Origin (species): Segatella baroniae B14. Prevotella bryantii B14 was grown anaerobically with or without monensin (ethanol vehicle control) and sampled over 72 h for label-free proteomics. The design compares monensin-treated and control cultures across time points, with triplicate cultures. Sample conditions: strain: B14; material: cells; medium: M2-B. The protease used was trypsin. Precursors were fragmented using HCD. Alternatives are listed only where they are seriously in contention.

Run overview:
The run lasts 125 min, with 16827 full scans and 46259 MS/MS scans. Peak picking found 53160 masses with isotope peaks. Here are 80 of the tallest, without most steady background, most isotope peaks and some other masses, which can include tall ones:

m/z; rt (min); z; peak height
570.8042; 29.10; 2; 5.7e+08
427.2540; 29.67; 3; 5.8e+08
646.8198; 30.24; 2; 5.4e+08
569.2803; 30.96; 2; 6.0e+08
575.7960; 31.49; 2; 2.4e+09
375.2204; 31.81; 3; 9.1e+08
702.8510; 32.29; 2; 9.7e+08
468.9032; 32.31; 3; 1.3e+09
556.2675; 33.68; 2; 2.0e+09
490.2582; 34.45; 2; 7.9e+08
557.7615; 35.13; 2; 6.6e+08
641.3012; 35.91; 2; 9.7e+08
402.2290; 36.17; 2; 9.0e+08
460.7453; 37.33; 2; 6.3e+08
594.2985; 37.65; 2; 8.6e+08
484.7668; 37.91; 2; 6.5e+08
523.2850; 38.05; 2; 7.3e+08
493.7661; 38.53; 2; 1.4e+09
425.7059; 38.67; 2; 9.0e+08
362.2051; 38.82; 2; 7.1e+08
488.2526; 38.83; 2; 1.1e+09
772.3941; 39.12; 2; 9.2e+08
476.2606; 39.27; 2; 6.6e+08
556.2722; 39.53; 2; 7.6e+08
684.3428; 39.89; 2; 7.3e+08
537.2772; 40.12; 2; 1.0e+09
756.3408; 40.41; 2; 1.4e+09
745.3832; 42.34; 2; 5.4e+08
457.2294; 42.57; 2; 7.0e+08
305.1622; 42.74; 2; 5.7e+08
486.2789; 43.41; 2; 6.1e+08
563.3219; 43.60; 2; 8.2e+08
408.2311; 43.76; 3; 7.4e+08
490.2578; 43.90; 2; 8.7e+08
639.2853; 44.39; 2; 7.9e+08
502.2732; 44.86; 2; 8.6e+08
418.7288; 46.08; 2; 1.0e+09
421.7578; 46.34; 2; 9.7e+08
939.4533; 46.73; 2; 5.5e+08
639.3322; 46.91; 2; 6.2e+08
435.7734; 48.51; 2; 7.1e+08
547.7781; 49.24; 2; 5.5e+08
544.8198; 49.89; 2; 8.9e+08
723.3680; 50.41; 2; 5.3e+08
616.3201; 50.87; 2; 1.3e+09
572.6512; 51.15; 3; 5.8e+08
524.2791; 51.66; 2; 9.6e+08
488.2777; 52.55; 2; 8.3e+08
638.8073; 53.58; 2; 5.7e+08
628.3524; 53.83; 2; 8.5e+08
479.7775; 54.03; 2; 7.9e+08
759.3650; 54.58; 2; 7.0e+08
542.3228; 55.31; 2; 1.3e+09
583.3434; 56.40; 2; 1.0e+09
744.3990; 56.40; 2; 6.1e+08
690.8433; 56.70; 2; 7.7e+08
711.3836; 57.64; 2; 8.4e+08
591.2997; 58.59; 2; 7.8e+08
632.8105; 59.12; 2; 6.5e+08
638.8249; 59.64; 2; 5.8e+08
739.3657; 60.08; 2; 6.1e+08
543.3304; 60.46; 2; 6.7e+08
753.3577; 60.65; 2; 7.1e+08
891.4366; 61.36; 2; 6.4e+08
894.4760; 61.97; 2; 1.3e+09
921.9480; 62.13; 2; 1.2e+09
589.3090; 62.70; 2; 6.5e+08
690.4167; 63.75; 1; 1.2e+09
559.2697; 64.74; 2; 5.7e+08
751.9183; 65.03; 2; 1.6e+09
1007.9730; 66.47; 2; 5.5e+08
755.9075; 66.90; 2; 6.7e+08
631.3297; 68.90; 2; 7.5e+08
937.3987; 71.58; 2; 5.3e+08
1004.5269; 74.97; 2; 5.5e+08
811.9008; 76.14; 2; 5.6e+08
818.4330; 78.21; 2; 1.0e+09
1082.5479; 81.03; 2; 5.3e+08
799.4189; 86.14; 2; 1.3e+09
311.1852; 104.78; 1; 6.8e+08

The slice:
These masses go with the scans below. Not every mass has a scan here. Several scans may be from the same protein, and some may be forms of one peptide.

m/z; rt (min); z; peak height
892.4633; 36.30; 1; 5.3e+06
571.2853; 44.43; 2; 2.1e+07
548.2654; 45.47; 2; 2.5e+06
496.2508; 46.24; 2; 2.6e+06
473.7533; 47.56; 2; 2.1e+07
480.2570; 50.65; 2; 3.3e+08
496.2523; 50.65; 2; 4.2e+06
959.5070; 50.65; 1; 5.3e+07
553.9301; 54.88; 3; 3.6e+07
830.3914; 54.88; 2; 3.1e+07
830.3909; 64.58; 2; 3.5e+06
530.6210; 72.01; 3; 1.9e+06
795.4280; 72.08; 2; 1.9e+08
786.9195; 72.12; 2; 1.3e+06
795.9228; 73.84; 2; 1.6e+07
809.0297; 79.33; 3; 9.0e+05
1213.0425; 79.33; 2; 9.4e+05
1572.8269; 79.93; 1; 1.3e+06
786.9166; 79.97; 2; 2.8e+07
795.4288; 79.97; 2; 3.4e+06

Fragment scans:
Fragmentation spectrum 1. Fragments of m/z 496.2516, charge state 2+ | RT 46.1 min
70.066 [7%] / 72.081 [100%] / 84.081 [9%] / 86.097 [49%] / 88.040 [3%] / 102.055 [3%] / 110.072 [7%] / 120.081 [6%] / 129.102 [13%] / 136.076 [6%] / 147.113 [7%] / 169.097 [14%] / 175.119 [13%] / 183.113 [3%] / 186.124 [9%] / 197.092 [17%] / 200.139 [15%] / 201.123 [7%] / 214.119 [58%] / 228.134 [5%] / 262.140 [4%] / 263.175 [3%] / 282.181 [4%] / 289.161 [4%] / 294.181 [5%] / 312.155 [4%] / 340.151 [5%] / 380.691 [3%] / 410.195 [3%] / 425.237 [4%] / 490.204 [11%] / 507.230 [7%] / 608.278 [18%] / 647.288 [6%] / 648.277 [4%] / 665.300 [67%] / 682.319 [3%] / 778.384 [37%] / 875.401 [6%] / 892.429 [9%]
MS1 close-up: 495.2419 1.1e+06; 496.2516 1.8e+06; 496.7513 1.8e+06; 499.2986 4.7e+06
Candidates, best first: {"VNLGTW[Dioxidation]NR": "high, 90%"}
Marked peaks: 72.081 is imm(V) | 86.097 is imm(L/I) | 175.119 is y1 | 186.124 is a2 | 197.092 is b2-NH3 | 200.139 is internal-NL-CO | 214.119 is b2 | 228.134 is internal-NL | 289.161 is y2 | 380.691 is y6-H2O++ | 490.204 is y3-NH3 | 507.230 is y3 | 608.278 is y4 | 647.288 is y5-H2O | 648.277 is y5-NH3 | 665.300 is y5 | 778.384 is y6 | 875.401 is y7-NH3 | 892.429 is y7

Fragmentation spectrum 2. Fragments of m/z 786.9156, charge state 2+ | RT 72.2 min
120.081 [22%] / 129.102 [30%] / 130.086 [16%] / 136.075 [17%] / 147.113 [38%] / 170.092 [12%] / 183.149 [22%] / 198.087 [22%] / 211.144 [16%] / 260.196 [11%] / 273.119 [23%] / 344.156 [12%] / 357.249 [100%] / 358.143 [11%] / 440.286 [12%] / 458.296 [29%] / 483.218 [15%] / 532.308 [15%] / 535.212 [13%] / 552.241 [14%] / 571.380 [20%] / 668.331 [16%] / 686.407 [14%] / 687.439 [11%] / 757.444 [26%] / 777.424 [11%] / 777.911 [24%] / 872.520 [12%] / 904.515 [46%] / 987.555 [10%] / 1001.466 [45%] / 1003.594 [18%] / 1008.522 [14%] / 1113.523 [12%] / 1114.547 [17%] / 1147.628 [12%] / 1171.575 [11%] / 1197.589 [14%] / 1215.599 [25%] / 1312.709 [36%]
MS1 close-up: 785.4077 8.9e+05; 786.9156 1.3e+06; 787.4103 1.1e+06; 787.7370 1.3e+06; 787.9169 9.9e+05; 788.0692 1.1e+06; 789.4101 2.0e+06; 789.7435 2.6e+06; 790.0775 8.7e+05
Candidates, best first: {"[Gln->pyro-Glu]-QSLNGSVFADITPIK": "very high, 99%"}
Marked peaks: 120.081 is imm(F) | 129.102 is y1-H2O | 130.086 is y1-NH3 | 147.113 is y1 | 183.149 is internal-PI-CO | 211.144 is internal-PI | 260.196 is y2 | 357.249 is y3 | 440.286 is y4-H2O | 458.296 is y4 | 483.218 is b5 | 552.241 is b6-H2O | 571.380 is y5 | 686.407 is y6 | 757.444 is y7 | 777.911 is precursor-H2O++ | 904.515 is y8 | 1147.628 is y11

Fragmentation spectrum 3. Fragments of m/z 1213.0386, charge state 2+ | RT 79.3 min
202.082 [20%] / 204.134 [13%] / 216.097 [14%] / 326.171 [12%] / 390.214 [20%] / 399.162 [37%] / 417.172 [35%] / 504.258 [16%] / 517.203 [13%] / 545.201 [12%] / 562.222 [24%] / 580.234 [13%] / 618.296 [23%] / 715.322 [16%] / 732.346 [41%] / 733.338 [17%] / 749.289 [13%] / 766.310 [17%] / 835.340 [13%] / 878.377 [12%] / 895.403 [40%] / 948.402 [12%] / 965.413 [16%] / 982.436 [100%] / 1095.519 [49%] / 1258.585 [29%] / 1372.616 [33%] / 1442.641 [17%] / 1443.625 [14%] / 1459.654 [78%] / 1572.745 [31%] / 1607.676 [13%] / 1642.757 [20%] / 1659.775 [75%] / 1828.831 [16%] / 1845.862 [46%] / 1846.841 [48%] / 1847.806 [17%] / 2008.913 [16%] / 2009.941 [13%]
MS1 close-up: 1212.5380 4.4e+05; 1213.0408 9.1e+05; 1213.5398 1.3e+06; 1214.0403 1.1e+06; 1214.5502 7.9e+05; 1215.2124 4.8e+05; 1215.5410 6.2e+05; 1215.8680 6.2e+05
Candidates, best first: {"NSNTYWSLSNYLSYNNNWGK": "very high, 99%"}
Marked peaks: 202.082 is b2 | 204.134 is y2 | 216.097 is internal-NT | 390.214 is y3 | 399.162 is b4-H2O | 417.172 is b4 | 504.258 is y4 | 562.222 is b5-H2O | 580.234 is b5 | 618.296 is y5 | 715.322 is y6-NH3 | 732.346 is y6 | 749.289 is b6-NH3 | 766.310 is b6 | 835.340 is b7-H2O | 878.377 is y7-NH3 | 895.403 is y7 | 965.413 is y8-NH3 | 982.436 is y8 | 1095.519 is y9 | 1258.585 is y10 | 1372.616 is y11 | 1442.641 is y12-NH3 | 1459.654 is y12 | 1572.745 is y13 | 1642.757 is y14-NH3 | 1659.775 is y14 | 1828.831 is y15-NH3 | 1845.862 is y15 | 2008.913 is y16

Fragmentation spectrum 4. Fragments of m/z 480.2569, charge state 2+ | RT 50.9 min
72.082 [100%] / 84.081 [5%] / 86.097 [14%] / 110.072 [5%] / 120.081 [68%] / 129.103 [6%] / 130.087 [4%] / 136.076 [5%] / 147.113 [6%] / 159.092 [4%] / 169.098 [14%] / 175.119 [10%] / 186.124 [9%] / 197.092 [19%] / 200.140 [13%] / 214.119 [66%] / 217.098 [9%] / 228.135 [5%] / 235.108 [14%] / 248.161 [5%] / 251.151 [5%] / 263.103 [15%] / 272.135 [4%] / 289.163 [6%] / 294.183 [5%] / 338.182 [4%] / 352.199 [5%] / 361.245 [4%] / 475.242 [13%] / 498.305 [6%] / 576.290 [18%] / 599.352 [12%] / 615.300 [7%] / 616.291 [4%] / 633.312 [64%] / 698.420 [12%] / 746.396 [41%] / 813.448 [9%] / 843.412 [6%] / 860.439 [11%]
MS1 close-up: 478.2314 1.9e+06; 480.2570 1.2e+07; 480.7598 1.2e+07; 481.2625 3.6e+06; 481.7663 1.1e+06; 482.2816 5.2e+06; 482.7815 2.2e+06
Against scan 1, the neutral mass is about 31.99 Da lighter. The peaks in common include scan 1's b2, y1 and y2. Moved by the same mass: scan 1's y3 to 475.242, y4 to 576.290, y5 to 633.312, y6 to 746.396, y7 to 860.439.
Candidates, best first: {"VNLGTWNR": "very high, 99%"}
Marked peaks: 72.082 is imm(V) | 86.097 is imm(L/I) | 159.092 is imm(W) | 175.119 is y1 | 186.124 is a2 | 197.092 is b2-NH3 | 200.140 is internal-NL-CO | 214.119 is b2 | 228.135 is internal-NL | 272.135 is y2-NH3 | 289.163 is y2 | 475.242 is y3 | 576.290 is y4 | 615.300 is y5-H2O | 616.291 is y5-NH3 | 633.312 is y5 | 746.396 is y6 | 843.412 is y7-NH3 | 860.439 is y7

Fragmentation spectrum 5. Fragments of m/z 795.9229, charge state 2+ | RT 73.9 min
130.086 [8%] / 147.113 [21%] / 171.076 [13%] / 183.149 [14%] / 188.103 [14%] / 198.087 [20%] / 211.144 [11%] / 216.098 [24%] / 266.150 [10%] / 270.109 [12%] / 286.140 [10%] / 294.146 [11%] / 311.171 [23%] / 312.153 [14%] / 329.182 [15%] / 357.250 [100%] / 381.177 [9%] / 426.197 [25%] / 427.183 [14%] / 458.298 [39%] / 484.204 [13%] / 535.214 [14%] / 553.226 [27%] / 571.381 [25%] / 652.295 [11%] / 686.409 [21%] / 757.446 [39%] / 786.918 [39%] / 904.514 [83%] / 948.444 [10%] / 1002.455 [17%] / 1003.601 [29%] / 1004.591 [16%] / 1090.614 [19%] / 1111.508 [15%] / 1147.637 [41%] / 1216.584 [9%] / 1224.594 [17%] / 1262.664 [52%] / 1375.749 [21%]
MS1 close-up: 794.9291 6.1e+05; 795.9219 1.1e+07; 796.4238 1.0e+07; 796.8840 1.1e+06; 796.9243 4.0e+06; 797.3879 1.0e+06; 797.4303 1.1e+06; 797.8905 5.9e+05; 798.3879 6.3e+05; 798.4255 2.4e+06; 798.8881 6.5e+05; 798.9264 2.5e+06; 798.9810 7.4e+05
Against scan 2, this peptide measures about 18.01 Da heavier. The peaks in common include that scan's y1, y3, y4, y5, y6, y7, y8 and y11.
Candidates, best first: {"QSLN[Deamidated]GSVFADITPIK": "very high, 99%"}
Marked peaks: 130.086 is y1-NH3 | 147.113 is y1 | 183.149 is internal-PI-CO | 188.103 is a2 | 198.087 is b2-H2O | 211.144 is internal-PI | 216.098 is b2 | 286.140 is internal-LN[Deamidated]G | 311.171 is b3-H2O | 312.153 is b3-NH3 | 329.182 is b3 | 357.250 is y3 | 426.197 is b4-H2O | 427.183 is b4-NH3 | 458.298 is y4 | 484.204 is b5-NH3 | 571.381 is y5 | 686.409 is y6 | 757.446 is y7 | 786.918 is precursor-H2O++ | 904.514 is y8 | 1002.455 is b10-H2O | 1090.614 is y10 | 1147.637 is y11 | 1216.584 is b12-H2O | 1262.664 is y12 | 1375.749 is y13

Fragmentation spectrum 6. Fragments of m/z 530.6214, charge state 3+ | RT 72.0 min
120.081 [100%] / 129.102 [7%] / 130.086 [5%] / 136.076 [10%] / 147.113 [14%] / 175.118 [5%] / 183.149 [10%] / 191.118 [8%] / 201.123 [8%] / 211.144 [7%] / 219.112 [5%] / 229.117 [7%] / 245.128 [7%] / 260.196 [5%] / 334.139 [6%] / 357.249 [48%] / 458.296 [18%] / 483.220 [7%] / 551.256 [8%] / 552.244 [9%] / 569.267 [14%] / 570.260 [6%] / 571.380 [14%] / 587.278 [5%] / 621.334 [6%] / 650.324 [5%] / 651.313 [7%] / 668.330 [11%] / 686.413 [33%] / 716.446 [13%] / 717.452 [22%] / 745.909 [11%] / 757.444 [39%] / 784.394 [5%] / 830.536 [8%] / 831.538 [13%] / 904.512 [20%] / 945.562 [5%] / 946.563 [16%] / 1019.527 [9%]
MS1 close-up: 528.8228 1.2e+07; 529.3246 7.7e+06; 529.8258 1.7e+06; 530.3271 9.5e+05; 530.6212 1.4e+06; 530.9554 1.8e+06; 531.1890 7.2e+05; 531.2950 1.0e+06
Against scan 5, the neutral mass is about 0.99 Da lighter. Recurring here: scan 5's y1, y3, y4, y5, y6, y7 and y8.
Candidates, best first: {"QSLNGSVFADITPIK": "very high, 99%"}
Marked peaks: 120.081 is imm(F) | 129.102 is y1-H2O | 130.086 is y1-NH3 | 147.113 is y1 | 183.149 is internal-PI-CO | 191.118 is internal-FA-CO | 201.123 is internal-SL | 211.144 is internal-PI | 219.112 is internal-FA | 229.117 is internal-DI | 260.196 is y2 | 334.139 is internal-FAD | 357.249 is y3 | 458.296 is y4 | 483.220 is b5-NH3 | 569.267 is b6-H2O | 571.380 is y5 | 587.278 is b6 | 668.330 is b7-H2O | 686.413 is y6 | 757.444 is y7 | 904.512 is y8

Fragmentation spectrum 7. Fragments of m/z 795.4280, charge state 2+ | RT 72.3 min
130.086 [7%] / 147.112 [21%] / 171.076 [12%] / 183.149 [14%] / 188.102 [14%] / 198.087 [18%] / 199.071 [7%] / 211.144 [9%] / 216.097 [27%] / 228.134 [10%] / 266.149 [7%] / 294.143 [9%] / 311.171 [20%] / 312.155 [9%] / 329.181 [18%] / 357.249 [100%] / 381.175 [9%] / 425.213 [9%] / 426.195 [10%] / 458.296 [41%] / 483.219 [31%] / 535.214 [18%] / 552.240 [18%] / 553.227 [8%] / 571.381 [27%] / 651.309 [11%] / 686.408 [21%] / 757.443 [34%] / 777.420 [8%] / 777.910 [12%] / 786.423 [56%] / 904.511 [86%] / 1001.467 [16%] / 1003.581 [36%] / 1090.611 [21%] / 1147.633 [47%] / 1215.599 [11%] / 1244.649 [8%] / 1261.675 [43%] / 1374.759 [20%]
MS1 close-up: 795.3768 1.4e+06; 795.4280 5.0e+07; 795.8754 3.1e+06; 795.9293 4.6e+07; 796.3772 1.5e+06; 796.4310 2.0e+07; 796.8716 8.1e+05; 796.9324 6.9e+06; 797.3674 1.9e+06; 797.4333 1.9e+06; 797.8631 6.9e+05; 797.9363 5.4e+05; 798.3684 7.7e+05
Same neutral mass as scan 6, in a different charge state and at about the same time. The peaks in common include that scan's y1, y3, y4, y5, y6, y7 and y8.
Candidates, best first: {"QSLNGSVFADITPIK": "very high, 99%"}
Marked peaks: 130.086 is y1-NH3 | 147.112 is y1 | 183.149 is internal-PI-CO | 188.102 is a2 | 198.087 is b2-H2O | 199.071 is b2-NH3 | 211.144 is internal-PI | 216.097 is b2 | 228.134 is internal-LN | 311.171 is b3-H2O | 312.155 is b3-NH3 | 329.181 is b3 | 357.249 is y3 | 425.213 is b4-H2O | 426.195 is b4-NH3 | 458.296 is y4 | 483.219 is b5-NH3 | 571.381 is y5 | 686.408 is y6 | 757.443 is y7 | 786.423 is precursor-H2O++ | 904.511 is y8 | 1001.467 is b10-H2O | 1003.581 is y9 | 1090.611 is y10 | 1147.633 is y11 | 1215.599 is b12-H2O | 1244.649 is y12-NH3 | 1261.675 is y12 | 1374.759 is y13

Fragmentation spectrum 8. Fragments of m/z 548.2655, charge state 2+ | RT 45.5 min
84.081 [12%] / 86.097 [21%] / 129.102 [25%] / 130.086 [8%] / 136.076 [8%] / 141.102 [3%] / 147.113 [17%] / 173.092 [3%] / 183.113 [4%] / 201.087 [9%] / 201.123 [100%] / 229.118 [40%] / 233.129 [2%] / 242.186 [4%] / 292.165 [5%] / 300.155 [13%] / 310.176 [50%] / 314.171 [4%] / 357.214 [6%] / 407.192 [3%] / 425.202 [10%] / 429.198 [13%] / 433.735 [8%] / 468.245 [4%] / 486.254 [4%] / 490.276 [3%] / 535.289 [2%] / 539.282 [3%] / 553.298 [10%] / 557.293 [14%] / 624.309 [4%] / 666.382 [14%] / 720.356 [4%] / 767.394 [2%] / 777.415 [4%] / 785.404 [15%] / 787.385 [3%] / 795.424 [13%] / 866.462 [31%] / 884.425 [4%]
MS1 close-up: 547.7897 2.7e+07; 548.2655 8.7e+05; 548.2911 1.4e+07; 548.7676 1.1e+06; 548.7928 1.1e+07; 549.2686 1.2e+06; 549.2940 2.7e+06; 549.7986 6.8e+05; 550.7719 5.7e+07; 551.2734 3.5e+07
Candidates, best first: {"LSYNNNWGK": "very low, 30%", "anything else": "moderate, 70%"}
Marked peaks: 84.081 is imm(K-NH3) | 86.097 is imm(L/I) | 129.102 is y1-H2O | 130.086 is y1-NH3 | 136.076 is imm(Y) | 147.113 is y1 | 183.113 is b2-H2O | 201.123 is b2

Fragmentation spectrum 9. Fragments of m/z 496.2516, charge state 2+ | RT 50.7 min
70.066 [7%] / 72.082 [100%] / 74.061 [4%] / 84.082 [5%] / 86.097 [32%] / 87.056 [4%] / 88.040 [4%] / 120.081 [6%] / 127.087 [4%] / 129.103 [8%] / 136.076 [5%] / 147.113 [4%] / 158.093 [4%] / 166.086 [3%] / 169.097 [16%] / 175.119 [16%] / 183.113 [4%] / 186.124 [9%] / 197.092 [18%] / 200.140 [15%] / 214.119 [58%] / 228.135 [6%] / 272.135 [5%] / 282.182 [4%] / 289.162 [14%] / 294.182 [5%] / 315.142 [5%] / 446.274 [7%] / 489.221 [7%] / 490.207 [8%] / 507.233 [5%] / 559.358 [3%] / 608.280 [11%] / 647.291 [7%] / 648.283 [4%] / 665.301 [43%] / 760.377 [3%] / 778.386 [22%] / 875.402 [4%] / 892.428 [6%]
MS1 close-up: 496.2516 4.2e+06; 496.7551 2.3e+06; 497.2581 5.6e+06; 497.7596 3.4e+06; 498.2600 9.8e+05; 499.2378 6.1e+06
Same precursor as scan 1, but 5 min later. The peaks in common include that scan's b2, y1, y2, y3, y4, y5, y6 and y7.
Candidates, best first: {"VNLGTW[Dioxidation]NR": "high, 90%"}
Marked peaks: 72.082 is imm(V) | 74.061 is imm(T) | 86.097 is imm(L/I) | 87.056 is imm(N) | 158.093 is y1-NH3 | 175.119 is y1 | 186.124 is a2 | 197.092 is b2-NH3 | 200.140 is internal-NL-CO | 214.119 is b2 | 228.135 is internal-NL | 272.135 is y2-NH3 | 289.162 is y2 | 489.221 is y3-H2O | 490.207 is y3-NH3 | 507.233 is y3 | 608.280 is y4 | 647.291 is y5-H2O | 665.301 is y5 | 760.377 is y6-H2O | 778.386 is y6 | 875.402 is y7-NH3 | 892.428 is y7

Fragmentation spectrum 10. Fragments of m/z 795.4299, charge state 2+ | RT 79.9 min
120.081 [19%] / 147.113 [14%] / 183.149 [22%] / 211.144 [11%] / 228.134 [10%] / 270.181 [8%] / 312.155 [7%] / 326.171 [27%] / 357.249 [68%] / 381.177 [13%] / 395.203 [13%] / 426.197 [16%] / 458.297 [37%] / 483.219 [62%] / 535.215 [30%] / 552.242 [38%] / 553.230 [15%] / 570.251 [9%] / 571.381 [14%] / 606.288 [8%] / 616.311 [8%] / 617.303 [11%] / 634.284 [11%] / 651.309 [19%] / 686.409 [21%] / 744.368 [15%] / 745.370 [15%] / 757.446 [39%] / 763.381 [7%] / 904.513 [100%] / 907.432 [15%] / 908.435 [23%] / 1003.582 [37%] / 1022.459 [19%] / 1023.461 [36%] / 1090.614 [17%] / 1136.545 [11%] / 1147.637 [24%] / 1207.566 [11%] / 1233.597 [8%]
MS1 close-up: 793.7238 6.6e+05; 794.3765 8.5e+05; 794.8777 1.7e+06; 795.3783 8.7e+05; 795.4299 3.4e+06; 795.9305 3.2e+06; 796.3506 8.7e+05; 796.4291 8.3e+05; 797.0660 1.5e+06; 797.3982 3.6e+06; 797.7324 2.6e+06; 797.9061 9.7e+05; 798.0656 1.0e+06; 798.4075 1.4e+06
The same neutral mass as scan 6, in a different charge state, but 8 min later. Shared peaks include scan 6's y1, y3, y4, y5, y6, y7 and y8.
Candidates, best first: {"QSLNGSVFADITPIK": "very high, 99%"}
Marked peaks: 120.081 is imm(F) | 147.113 is y1 | 183.149 is internal-PI-CO | 211.144 is internal-PI | 228.134 is internal-LN | 312.155 is b3-NH3 | 357.249 is y3 | 426.197 is b4-NH3 | 458.297 is y4 | 483.219 is b5-NH3 | 570.251 is b6-NH3 | 571.381 is y5 | 686.409 is y6 | 757.446 is y7 | 904.513 is y8 | 1003.582 is y9 | 1090.614 is y10 | 1147.637 is y11

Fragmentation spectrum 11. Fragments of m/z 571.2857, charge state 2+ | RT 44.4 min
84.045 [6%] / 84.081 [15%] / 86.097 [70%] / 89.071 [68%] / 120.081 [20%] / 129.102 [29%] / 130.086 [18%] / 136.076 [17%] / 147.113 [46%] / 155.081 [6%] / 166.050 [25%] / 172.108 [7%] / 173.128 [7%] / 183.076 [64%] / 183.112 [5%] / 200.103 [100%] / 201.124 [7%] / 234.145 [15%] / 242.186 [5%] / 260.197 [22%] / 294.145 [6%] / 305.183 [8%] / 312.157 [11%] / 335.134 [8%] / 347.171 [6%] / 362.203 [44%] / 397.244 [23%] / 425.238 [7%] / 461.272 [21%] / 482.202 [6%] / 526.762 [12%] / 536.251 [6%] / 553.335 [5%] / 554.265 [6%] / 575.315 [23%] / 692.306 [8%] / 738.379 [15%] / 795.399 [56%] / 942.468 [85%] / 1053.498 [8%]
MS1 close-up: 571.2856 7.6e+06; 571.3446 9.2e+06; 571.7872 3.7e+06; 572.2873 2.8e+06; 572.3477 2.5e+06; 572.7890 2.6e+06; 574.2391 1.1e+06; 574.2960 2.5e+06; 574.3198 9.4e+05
Candidates, best first: {"AQFGYNVGASK": "very high, 99%"}
Marked peaks: 84.045 is imm(Q-NH3) | 84.081 is imm(K-NH3) | 120.081 is imm(F) | 129.102 is y1-H2O | 130.086 is y1-NH3 | 136.076 is imm(Y) | 147.113 is y1 | 172.108 is a2 | 183.076 is b2-NH3 | 200.103 is b2 | 234.145 is y2 | 305.183 is y3 | 335.134 is internal-GYN | 347.171 is b3 | 362.203 is y4 | 461.272 is y5 | 482.202 is internal-FGYN | 526.762 is y10-H2O++ | 575.315 is y6 | 738.379 is y7 | 795.399 is y8 | 942.468 is y9 | 1053.498 is y10-NH3

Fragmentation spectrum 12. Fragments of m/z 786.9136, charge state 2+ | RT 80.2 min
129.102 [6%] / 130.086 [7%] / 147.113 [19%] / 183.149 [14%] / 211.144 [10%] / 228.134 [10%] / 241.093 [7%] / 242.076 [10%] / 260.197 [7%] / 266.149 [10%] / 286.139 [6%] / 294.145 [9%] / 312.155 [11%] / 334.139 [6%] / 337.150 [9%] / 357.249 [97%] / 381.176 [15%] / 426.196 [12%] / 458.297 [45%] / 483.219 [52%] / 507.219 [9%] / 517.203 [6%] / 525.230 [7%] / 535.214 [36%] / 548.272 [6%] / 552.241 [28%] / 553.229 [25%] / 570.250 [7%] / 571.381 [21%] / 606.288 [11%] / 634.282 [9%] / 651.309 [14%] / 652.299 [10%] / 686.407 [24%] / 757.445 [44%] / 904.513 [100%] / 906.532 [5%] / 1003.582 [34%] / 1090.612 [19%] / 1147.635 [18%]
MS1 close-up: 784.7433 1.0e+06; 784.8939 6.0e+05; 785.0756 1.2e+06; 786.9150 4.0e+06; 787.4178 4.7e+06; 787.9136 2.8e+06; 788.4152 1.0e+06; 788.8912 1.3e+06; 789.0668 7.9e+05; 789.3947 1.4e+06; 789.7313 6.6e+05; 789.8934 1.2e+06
Same precursor as scan 2, but 8 min later. Shared peaks include that scan's y2, y3, y4, y5, y6, y7, y8 and y11.
Candidates, best first: {"[Gln->pyro-Glu]-QSLNGSVFADITPIK": "very high, 99%"}
Marked peaks: 129.102 is y1-H2O | 130.086 is y1-NH3 | 147.113 is y1 | 183.149 is internal-PI-CO | 211.144 is internal-PI | 228.134 is internal-LN | 260.197 is y2 | 294.145 is b3-H2O | 312.155 is b3 | 334.139 is internal-FAD | 357.249 is y3 | 426.196 is b4 | 458.297 is y4 | 483.219 is b5 | 552.241 is b6-H2O | 553.229 is b6-NH3 | 570.250 is b6 | 571.381 is y5 | 651.309 is b7-H2O | 652.299 is b7-NH3 | 686.407 is y6 | 757.445 is y7 | 904.513 is y8 | 1003.582 is y9 | 1090.612 is y10 | 1147.635 is y11

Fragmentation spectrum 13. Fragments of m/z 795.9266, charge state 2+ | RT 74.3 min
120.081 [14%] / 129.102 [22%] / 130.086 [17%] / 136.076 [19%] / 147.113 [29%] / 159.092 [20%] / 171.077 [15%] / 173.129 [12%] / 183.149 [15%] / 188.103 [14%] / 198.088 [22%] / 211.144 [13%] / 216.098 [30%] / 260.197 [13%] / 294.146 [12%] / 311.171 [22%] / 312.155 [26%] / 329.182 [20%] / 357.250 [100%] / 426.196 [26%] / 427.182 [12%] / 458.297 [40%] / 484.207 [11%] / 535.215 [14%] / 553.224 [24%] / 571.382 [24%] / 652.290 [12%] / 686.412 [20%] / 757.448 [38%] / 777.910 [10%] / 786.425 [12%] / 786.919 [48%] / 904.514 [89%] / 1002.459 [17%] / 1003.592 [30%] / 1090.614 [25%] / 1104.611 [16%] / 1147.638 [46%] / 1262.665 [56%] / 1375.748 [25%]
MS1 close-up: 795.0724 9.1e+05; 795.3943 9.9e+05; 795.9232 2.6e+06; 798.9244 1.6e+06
The same precursor as scan 5 and at about the same time. Recurring here: scan 5's y5, y6, y7, y8, y10, y11, y12 and y13.
Candidates, best first: {"QSLN[Deamidated]GSVFADITPIK": "very high, 99%"}
Marked peaks: 120.081 is imm(F) | 129.102 is y1-H2O | 130.086 is y1-NH3 | 147.113 is y1 | 183.149 is internal-PI-CO | 188.103 is a2 | 198.088 is b2-H2O | 211.144 is internal-PI | 216.098 is b2 | 260.197 is y2 | 311.171 is b3-H2O | 312.155 is b3-NH3 | 329.182 is b3 | 357.250 is y3 | 426.196 is b4-H2O | 427.182 is b4-NH3 | 458.297 is y4 | 484.207 is b5-NH3 | 571.382 is y5 | 686.412 is y6 | 757.448 is y7 | 786.919 is precursor-H2O++ | 904.514 is y8 | 1002.459 is b10-H2O | 1003.592 is y9 | 1090.614 is y10 | 1147.638 is y11 | 1262.665 is y12 | 1375.748 is y13

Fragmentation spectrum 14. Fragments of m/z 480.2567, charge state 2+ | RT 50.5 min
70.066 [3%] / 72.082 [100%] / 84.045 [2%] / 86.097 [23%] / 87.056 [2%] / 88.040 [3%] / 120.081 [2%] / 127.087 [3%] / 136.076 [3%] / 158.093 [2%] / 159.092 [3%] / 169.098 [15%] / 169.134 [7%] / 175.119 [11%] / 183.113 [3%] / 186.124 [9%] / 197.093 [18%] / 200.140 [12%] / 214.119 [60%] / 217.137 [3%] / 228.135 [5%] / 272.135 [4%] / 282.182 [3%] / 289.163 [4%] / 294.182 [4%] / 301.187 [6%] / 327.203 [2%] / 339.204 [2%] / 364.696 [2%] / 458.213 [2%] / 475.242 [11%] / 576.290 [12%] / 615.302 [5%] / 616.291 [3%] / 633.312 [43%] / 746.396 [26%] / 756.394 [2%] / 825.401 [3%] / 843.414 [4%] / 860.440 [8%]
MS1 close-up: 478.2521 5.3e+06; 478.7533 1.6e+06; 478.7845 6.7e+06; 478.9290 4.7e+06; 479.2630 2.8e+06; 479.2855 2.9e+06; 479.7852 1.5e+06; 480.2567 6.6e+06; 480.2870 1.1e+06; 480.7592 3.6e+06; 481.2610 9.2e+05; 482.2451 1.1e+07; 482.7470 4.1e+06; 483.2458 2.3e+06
Same precursor as scan 4 and at about the same time. Shared peaks include that scan's b2, y1, y2, y3, y4, y5, y6 and y7.
Candidates, best first: {"VNLGTWNR": "very high, 99%"}
Marked peaks: 72.082 is imm(V) | 86.097 is imm(L/I) | 87.056 is imm(N) | 158.093 is y1-NH3 | 159.092 is imm(W) | 175.119 is y1 | 186.124 is a2 | 197.093 is b2-NH3 | 200.140 is internal-NL-CO | 214.119 is b2 | 228.135 is internal-NL | 272.135 is y2-NH3 | 289.163 is y2 | 327.203 is b3 | 364.696 is y6-H2O++ | 458.213 is y3-NH3 | 475.242 is y3 | 576.290 is y4 | 615.302 is y5-H2O | 616.291 is y5-NH3 | 633.312 is y5 | 746.396 is y6 | 843.414 is y7-NH3 | 860.440 is y7

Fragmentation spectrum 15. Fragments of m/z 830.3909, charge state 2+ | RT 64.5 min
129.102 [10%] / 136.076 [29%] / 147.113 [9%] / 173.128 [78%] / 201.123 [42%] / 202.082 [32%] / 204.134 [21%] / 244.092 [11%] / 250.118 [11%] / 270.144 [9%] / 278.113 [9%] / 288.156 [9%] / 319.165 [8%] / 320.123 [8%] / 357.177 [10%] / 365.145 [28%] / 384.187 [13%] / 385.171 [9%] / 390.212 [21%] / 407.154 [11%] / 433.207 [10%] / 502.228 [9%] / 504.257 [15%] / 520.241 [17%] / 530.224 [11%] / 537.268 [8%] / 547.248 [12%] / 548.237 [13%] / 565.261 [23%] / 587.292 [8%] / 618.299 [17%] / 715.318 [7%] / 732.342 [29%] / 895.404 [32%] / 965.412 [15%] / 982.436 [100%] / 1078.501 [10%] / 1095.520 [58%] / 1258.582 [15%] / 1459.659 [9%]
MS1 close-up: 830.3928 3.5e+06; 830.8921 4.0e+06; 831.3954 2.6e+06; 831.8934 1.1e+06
Against scan 3, this peptide measures about 765.30 Da lighter. Shared peaks include that scan's y4, y5, y6, y7, y8, y9, y10 and y12.
Candidates, best first: {"SLSNYLSYNNNWGK": "very high, 99%"}
Marked peaks: 129.102 is y1-H2O | 136.076 is imm(Y) | 147.113 is y1 | 173.128 is a2 | 201.123 is b2 | 202.082 is internal-SN | 204.134 is y2 | 250.118 is internal-NY-CO | 270.144 is b3-H2O | 278.113 is internal-NY | 288.156 is b3 | 365.145 is internal-SNY | 384.187 is b4-H2O | 385.171 is b4-NH3 | 390.212 is y3 | 504.257 is y4 | 537.268 is a5 | 547.248 is b5-H2O | 548.237 is b5-NH3 | 565.261 is b5 | 618.299 is y5 | 715.318 is y6-NH3 | 732.342 is y6 | 895.404 is y7 | 965.412 is y8-NH3 | 982.436 is y8 | 1078.501 is y9-NH3 | 1095.520 is y9 | 1258.582 is y10 | 1459.659 is y12

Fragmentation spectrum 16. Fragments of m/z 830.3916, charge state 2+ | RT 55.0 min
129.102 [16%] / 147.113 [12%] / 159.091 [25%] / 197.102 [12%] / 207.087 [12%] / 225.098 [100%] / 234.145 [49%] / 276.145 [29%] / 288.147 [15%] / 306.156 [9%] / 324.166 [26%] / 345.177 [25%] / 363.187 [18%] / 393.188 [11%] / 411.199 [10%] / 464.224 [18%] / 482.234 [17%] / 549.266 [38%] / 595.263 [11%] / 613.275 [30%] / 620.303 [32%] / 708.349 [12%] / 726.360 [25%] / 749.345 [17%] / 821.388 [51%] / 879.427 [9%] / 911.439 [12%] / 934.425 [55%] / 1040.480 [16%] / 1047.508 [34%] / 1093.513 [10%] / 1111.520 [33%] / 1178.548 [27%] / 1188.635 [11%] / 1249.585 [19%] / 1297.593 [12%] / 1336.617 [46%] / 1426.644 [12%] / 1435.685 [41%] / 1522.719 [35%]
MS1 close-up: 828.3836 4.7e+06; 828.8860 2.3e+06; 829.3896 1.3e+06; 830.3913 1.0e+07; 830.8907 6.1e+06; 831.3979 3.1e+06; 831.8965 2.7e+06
Candidates, best first: {"HSVSAMLGQEAWESK": "very high, 99%"}
Marked peaks: 129.102 is y1-H2O | 147.113 is y1 | 159.091 is imm(W) | 197.102 is a2 | 207.087 is b2-H2O | 225.098 is b2 | 234.145 is y2 | 306.156 is b3-H2O | 324.166 is b3 | 345.177 is y3-H2O | 363.187 is y3 | 393.188 is b4-H2O | 411.199 is b4 | 464.224 is b5-H2O | 482.234 is b5 | 549.266 is y4 | 595.263 is b6-H2O | 613.275 is b6 | 620.303 is y5 | 708.349 is b7-H2O | 726.360 is b7 | 749.345 is y6 | 821.388 is precursor-H2O++ | 911.439 is b9 | 934.425 is y8 | 1040.480 is b10 | 1047.508 is y9 | 1093.513 is b11-H2O | 1111.520 is b11 | 1178.548 is y10 | 1249.585 is y11 | 1297.593 is b12 | 1336.617 is y12 | 1426.644 is b13 | 1435.685 is y13 | 1522.719 is y14

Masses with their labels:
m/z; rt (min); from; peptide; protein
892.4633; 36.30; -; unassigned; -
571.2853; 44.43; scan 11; AQFGYNVGASK; TonB-dependent receptor, plug (D8DY14)
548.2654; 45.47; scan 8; LSYNNNWGK (only a guess); TonB-dependent receptor, plug (D8DY14), if the peptide is right
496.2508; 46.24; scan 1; VNLGTW[Dioxidation]NR; TonB-dependent receptor, plug (D8DY14)
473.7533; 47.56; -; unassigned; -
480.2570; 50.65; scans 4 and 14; VNLGTWNR; TonB-dependent receptor, plug (D8DY14)
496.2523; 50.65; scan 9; VNLGTW[Dioxidation]NR; TonB-dependent receptor, plug (D8DY14)
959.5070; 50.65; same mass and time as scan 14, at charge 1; VNLGTWNR; TonB-dependent receptor, plug (D8DY14)
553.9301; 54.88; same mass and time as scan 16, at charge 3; HSVSAMLGQEAWESK; TonB-dependent receptor, plug (D8DY14)
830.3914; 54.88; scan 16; HSVSAMLGQEAWESK; TonB-dependent receptor, plug (D8DY14)
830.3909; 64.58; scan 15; SLSNYLSYNNNWGK; TonB-dependent receptor, plug (D8DY14)
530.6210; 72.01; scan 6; QSLNGSVFADITPIK; TonB-dependent receptor, plug (D8DY14)
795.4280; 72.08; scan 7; QSLNGSVFADITPIK; TonB-dependent receptor, plug (D8DY14)
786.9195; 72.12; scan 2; [Gln->pyro-Glu]-QSLNGSVFADITPIK; TonB-dependent receptor, plug (D8DY14)
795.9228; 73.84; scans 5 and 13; QSLN[Deamidated]GSVFADITPIK; TonB-dependent receptor, plug (D8DY14)
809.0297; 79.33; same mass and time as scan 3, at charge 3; NSNTYWSLSNYLSYNNNWGK; TonB-dependent receptor, plug (D8DY14)
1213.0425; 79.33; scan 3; NSNTYWSLSNYLSYNNNWGK; TonB-dependent receptor, plug (D8DY14)
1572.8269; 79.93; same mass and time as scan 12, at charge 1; [Gln->pyro-Glu]-QSLNGSVFADITPIK; TonB-dependent receptor, plug (D8DY14)
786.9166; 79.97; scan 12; [Gln->pyro-Glu]-QSLNGSVFADITPIK; TonB-dependent receptor, plug (D8DY14)
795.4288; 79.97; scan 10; QSLNGSVFADITPIK; TonB-dependent receptor, plug (D8DY14)

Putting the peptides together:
- Scans 1, 2, 3, 4, 5, 6, 7, 9, 10, 11, 12, 13, 14, 15 and 16: 6 peptides of TonB-dependent receptor, plug (PBR_0363, D8DY14, Segatella baroniae). These scans cover residues 453-467, 473-483, 491-498 and 508-542 of its 1084 residues. Scan 8 may belong here too.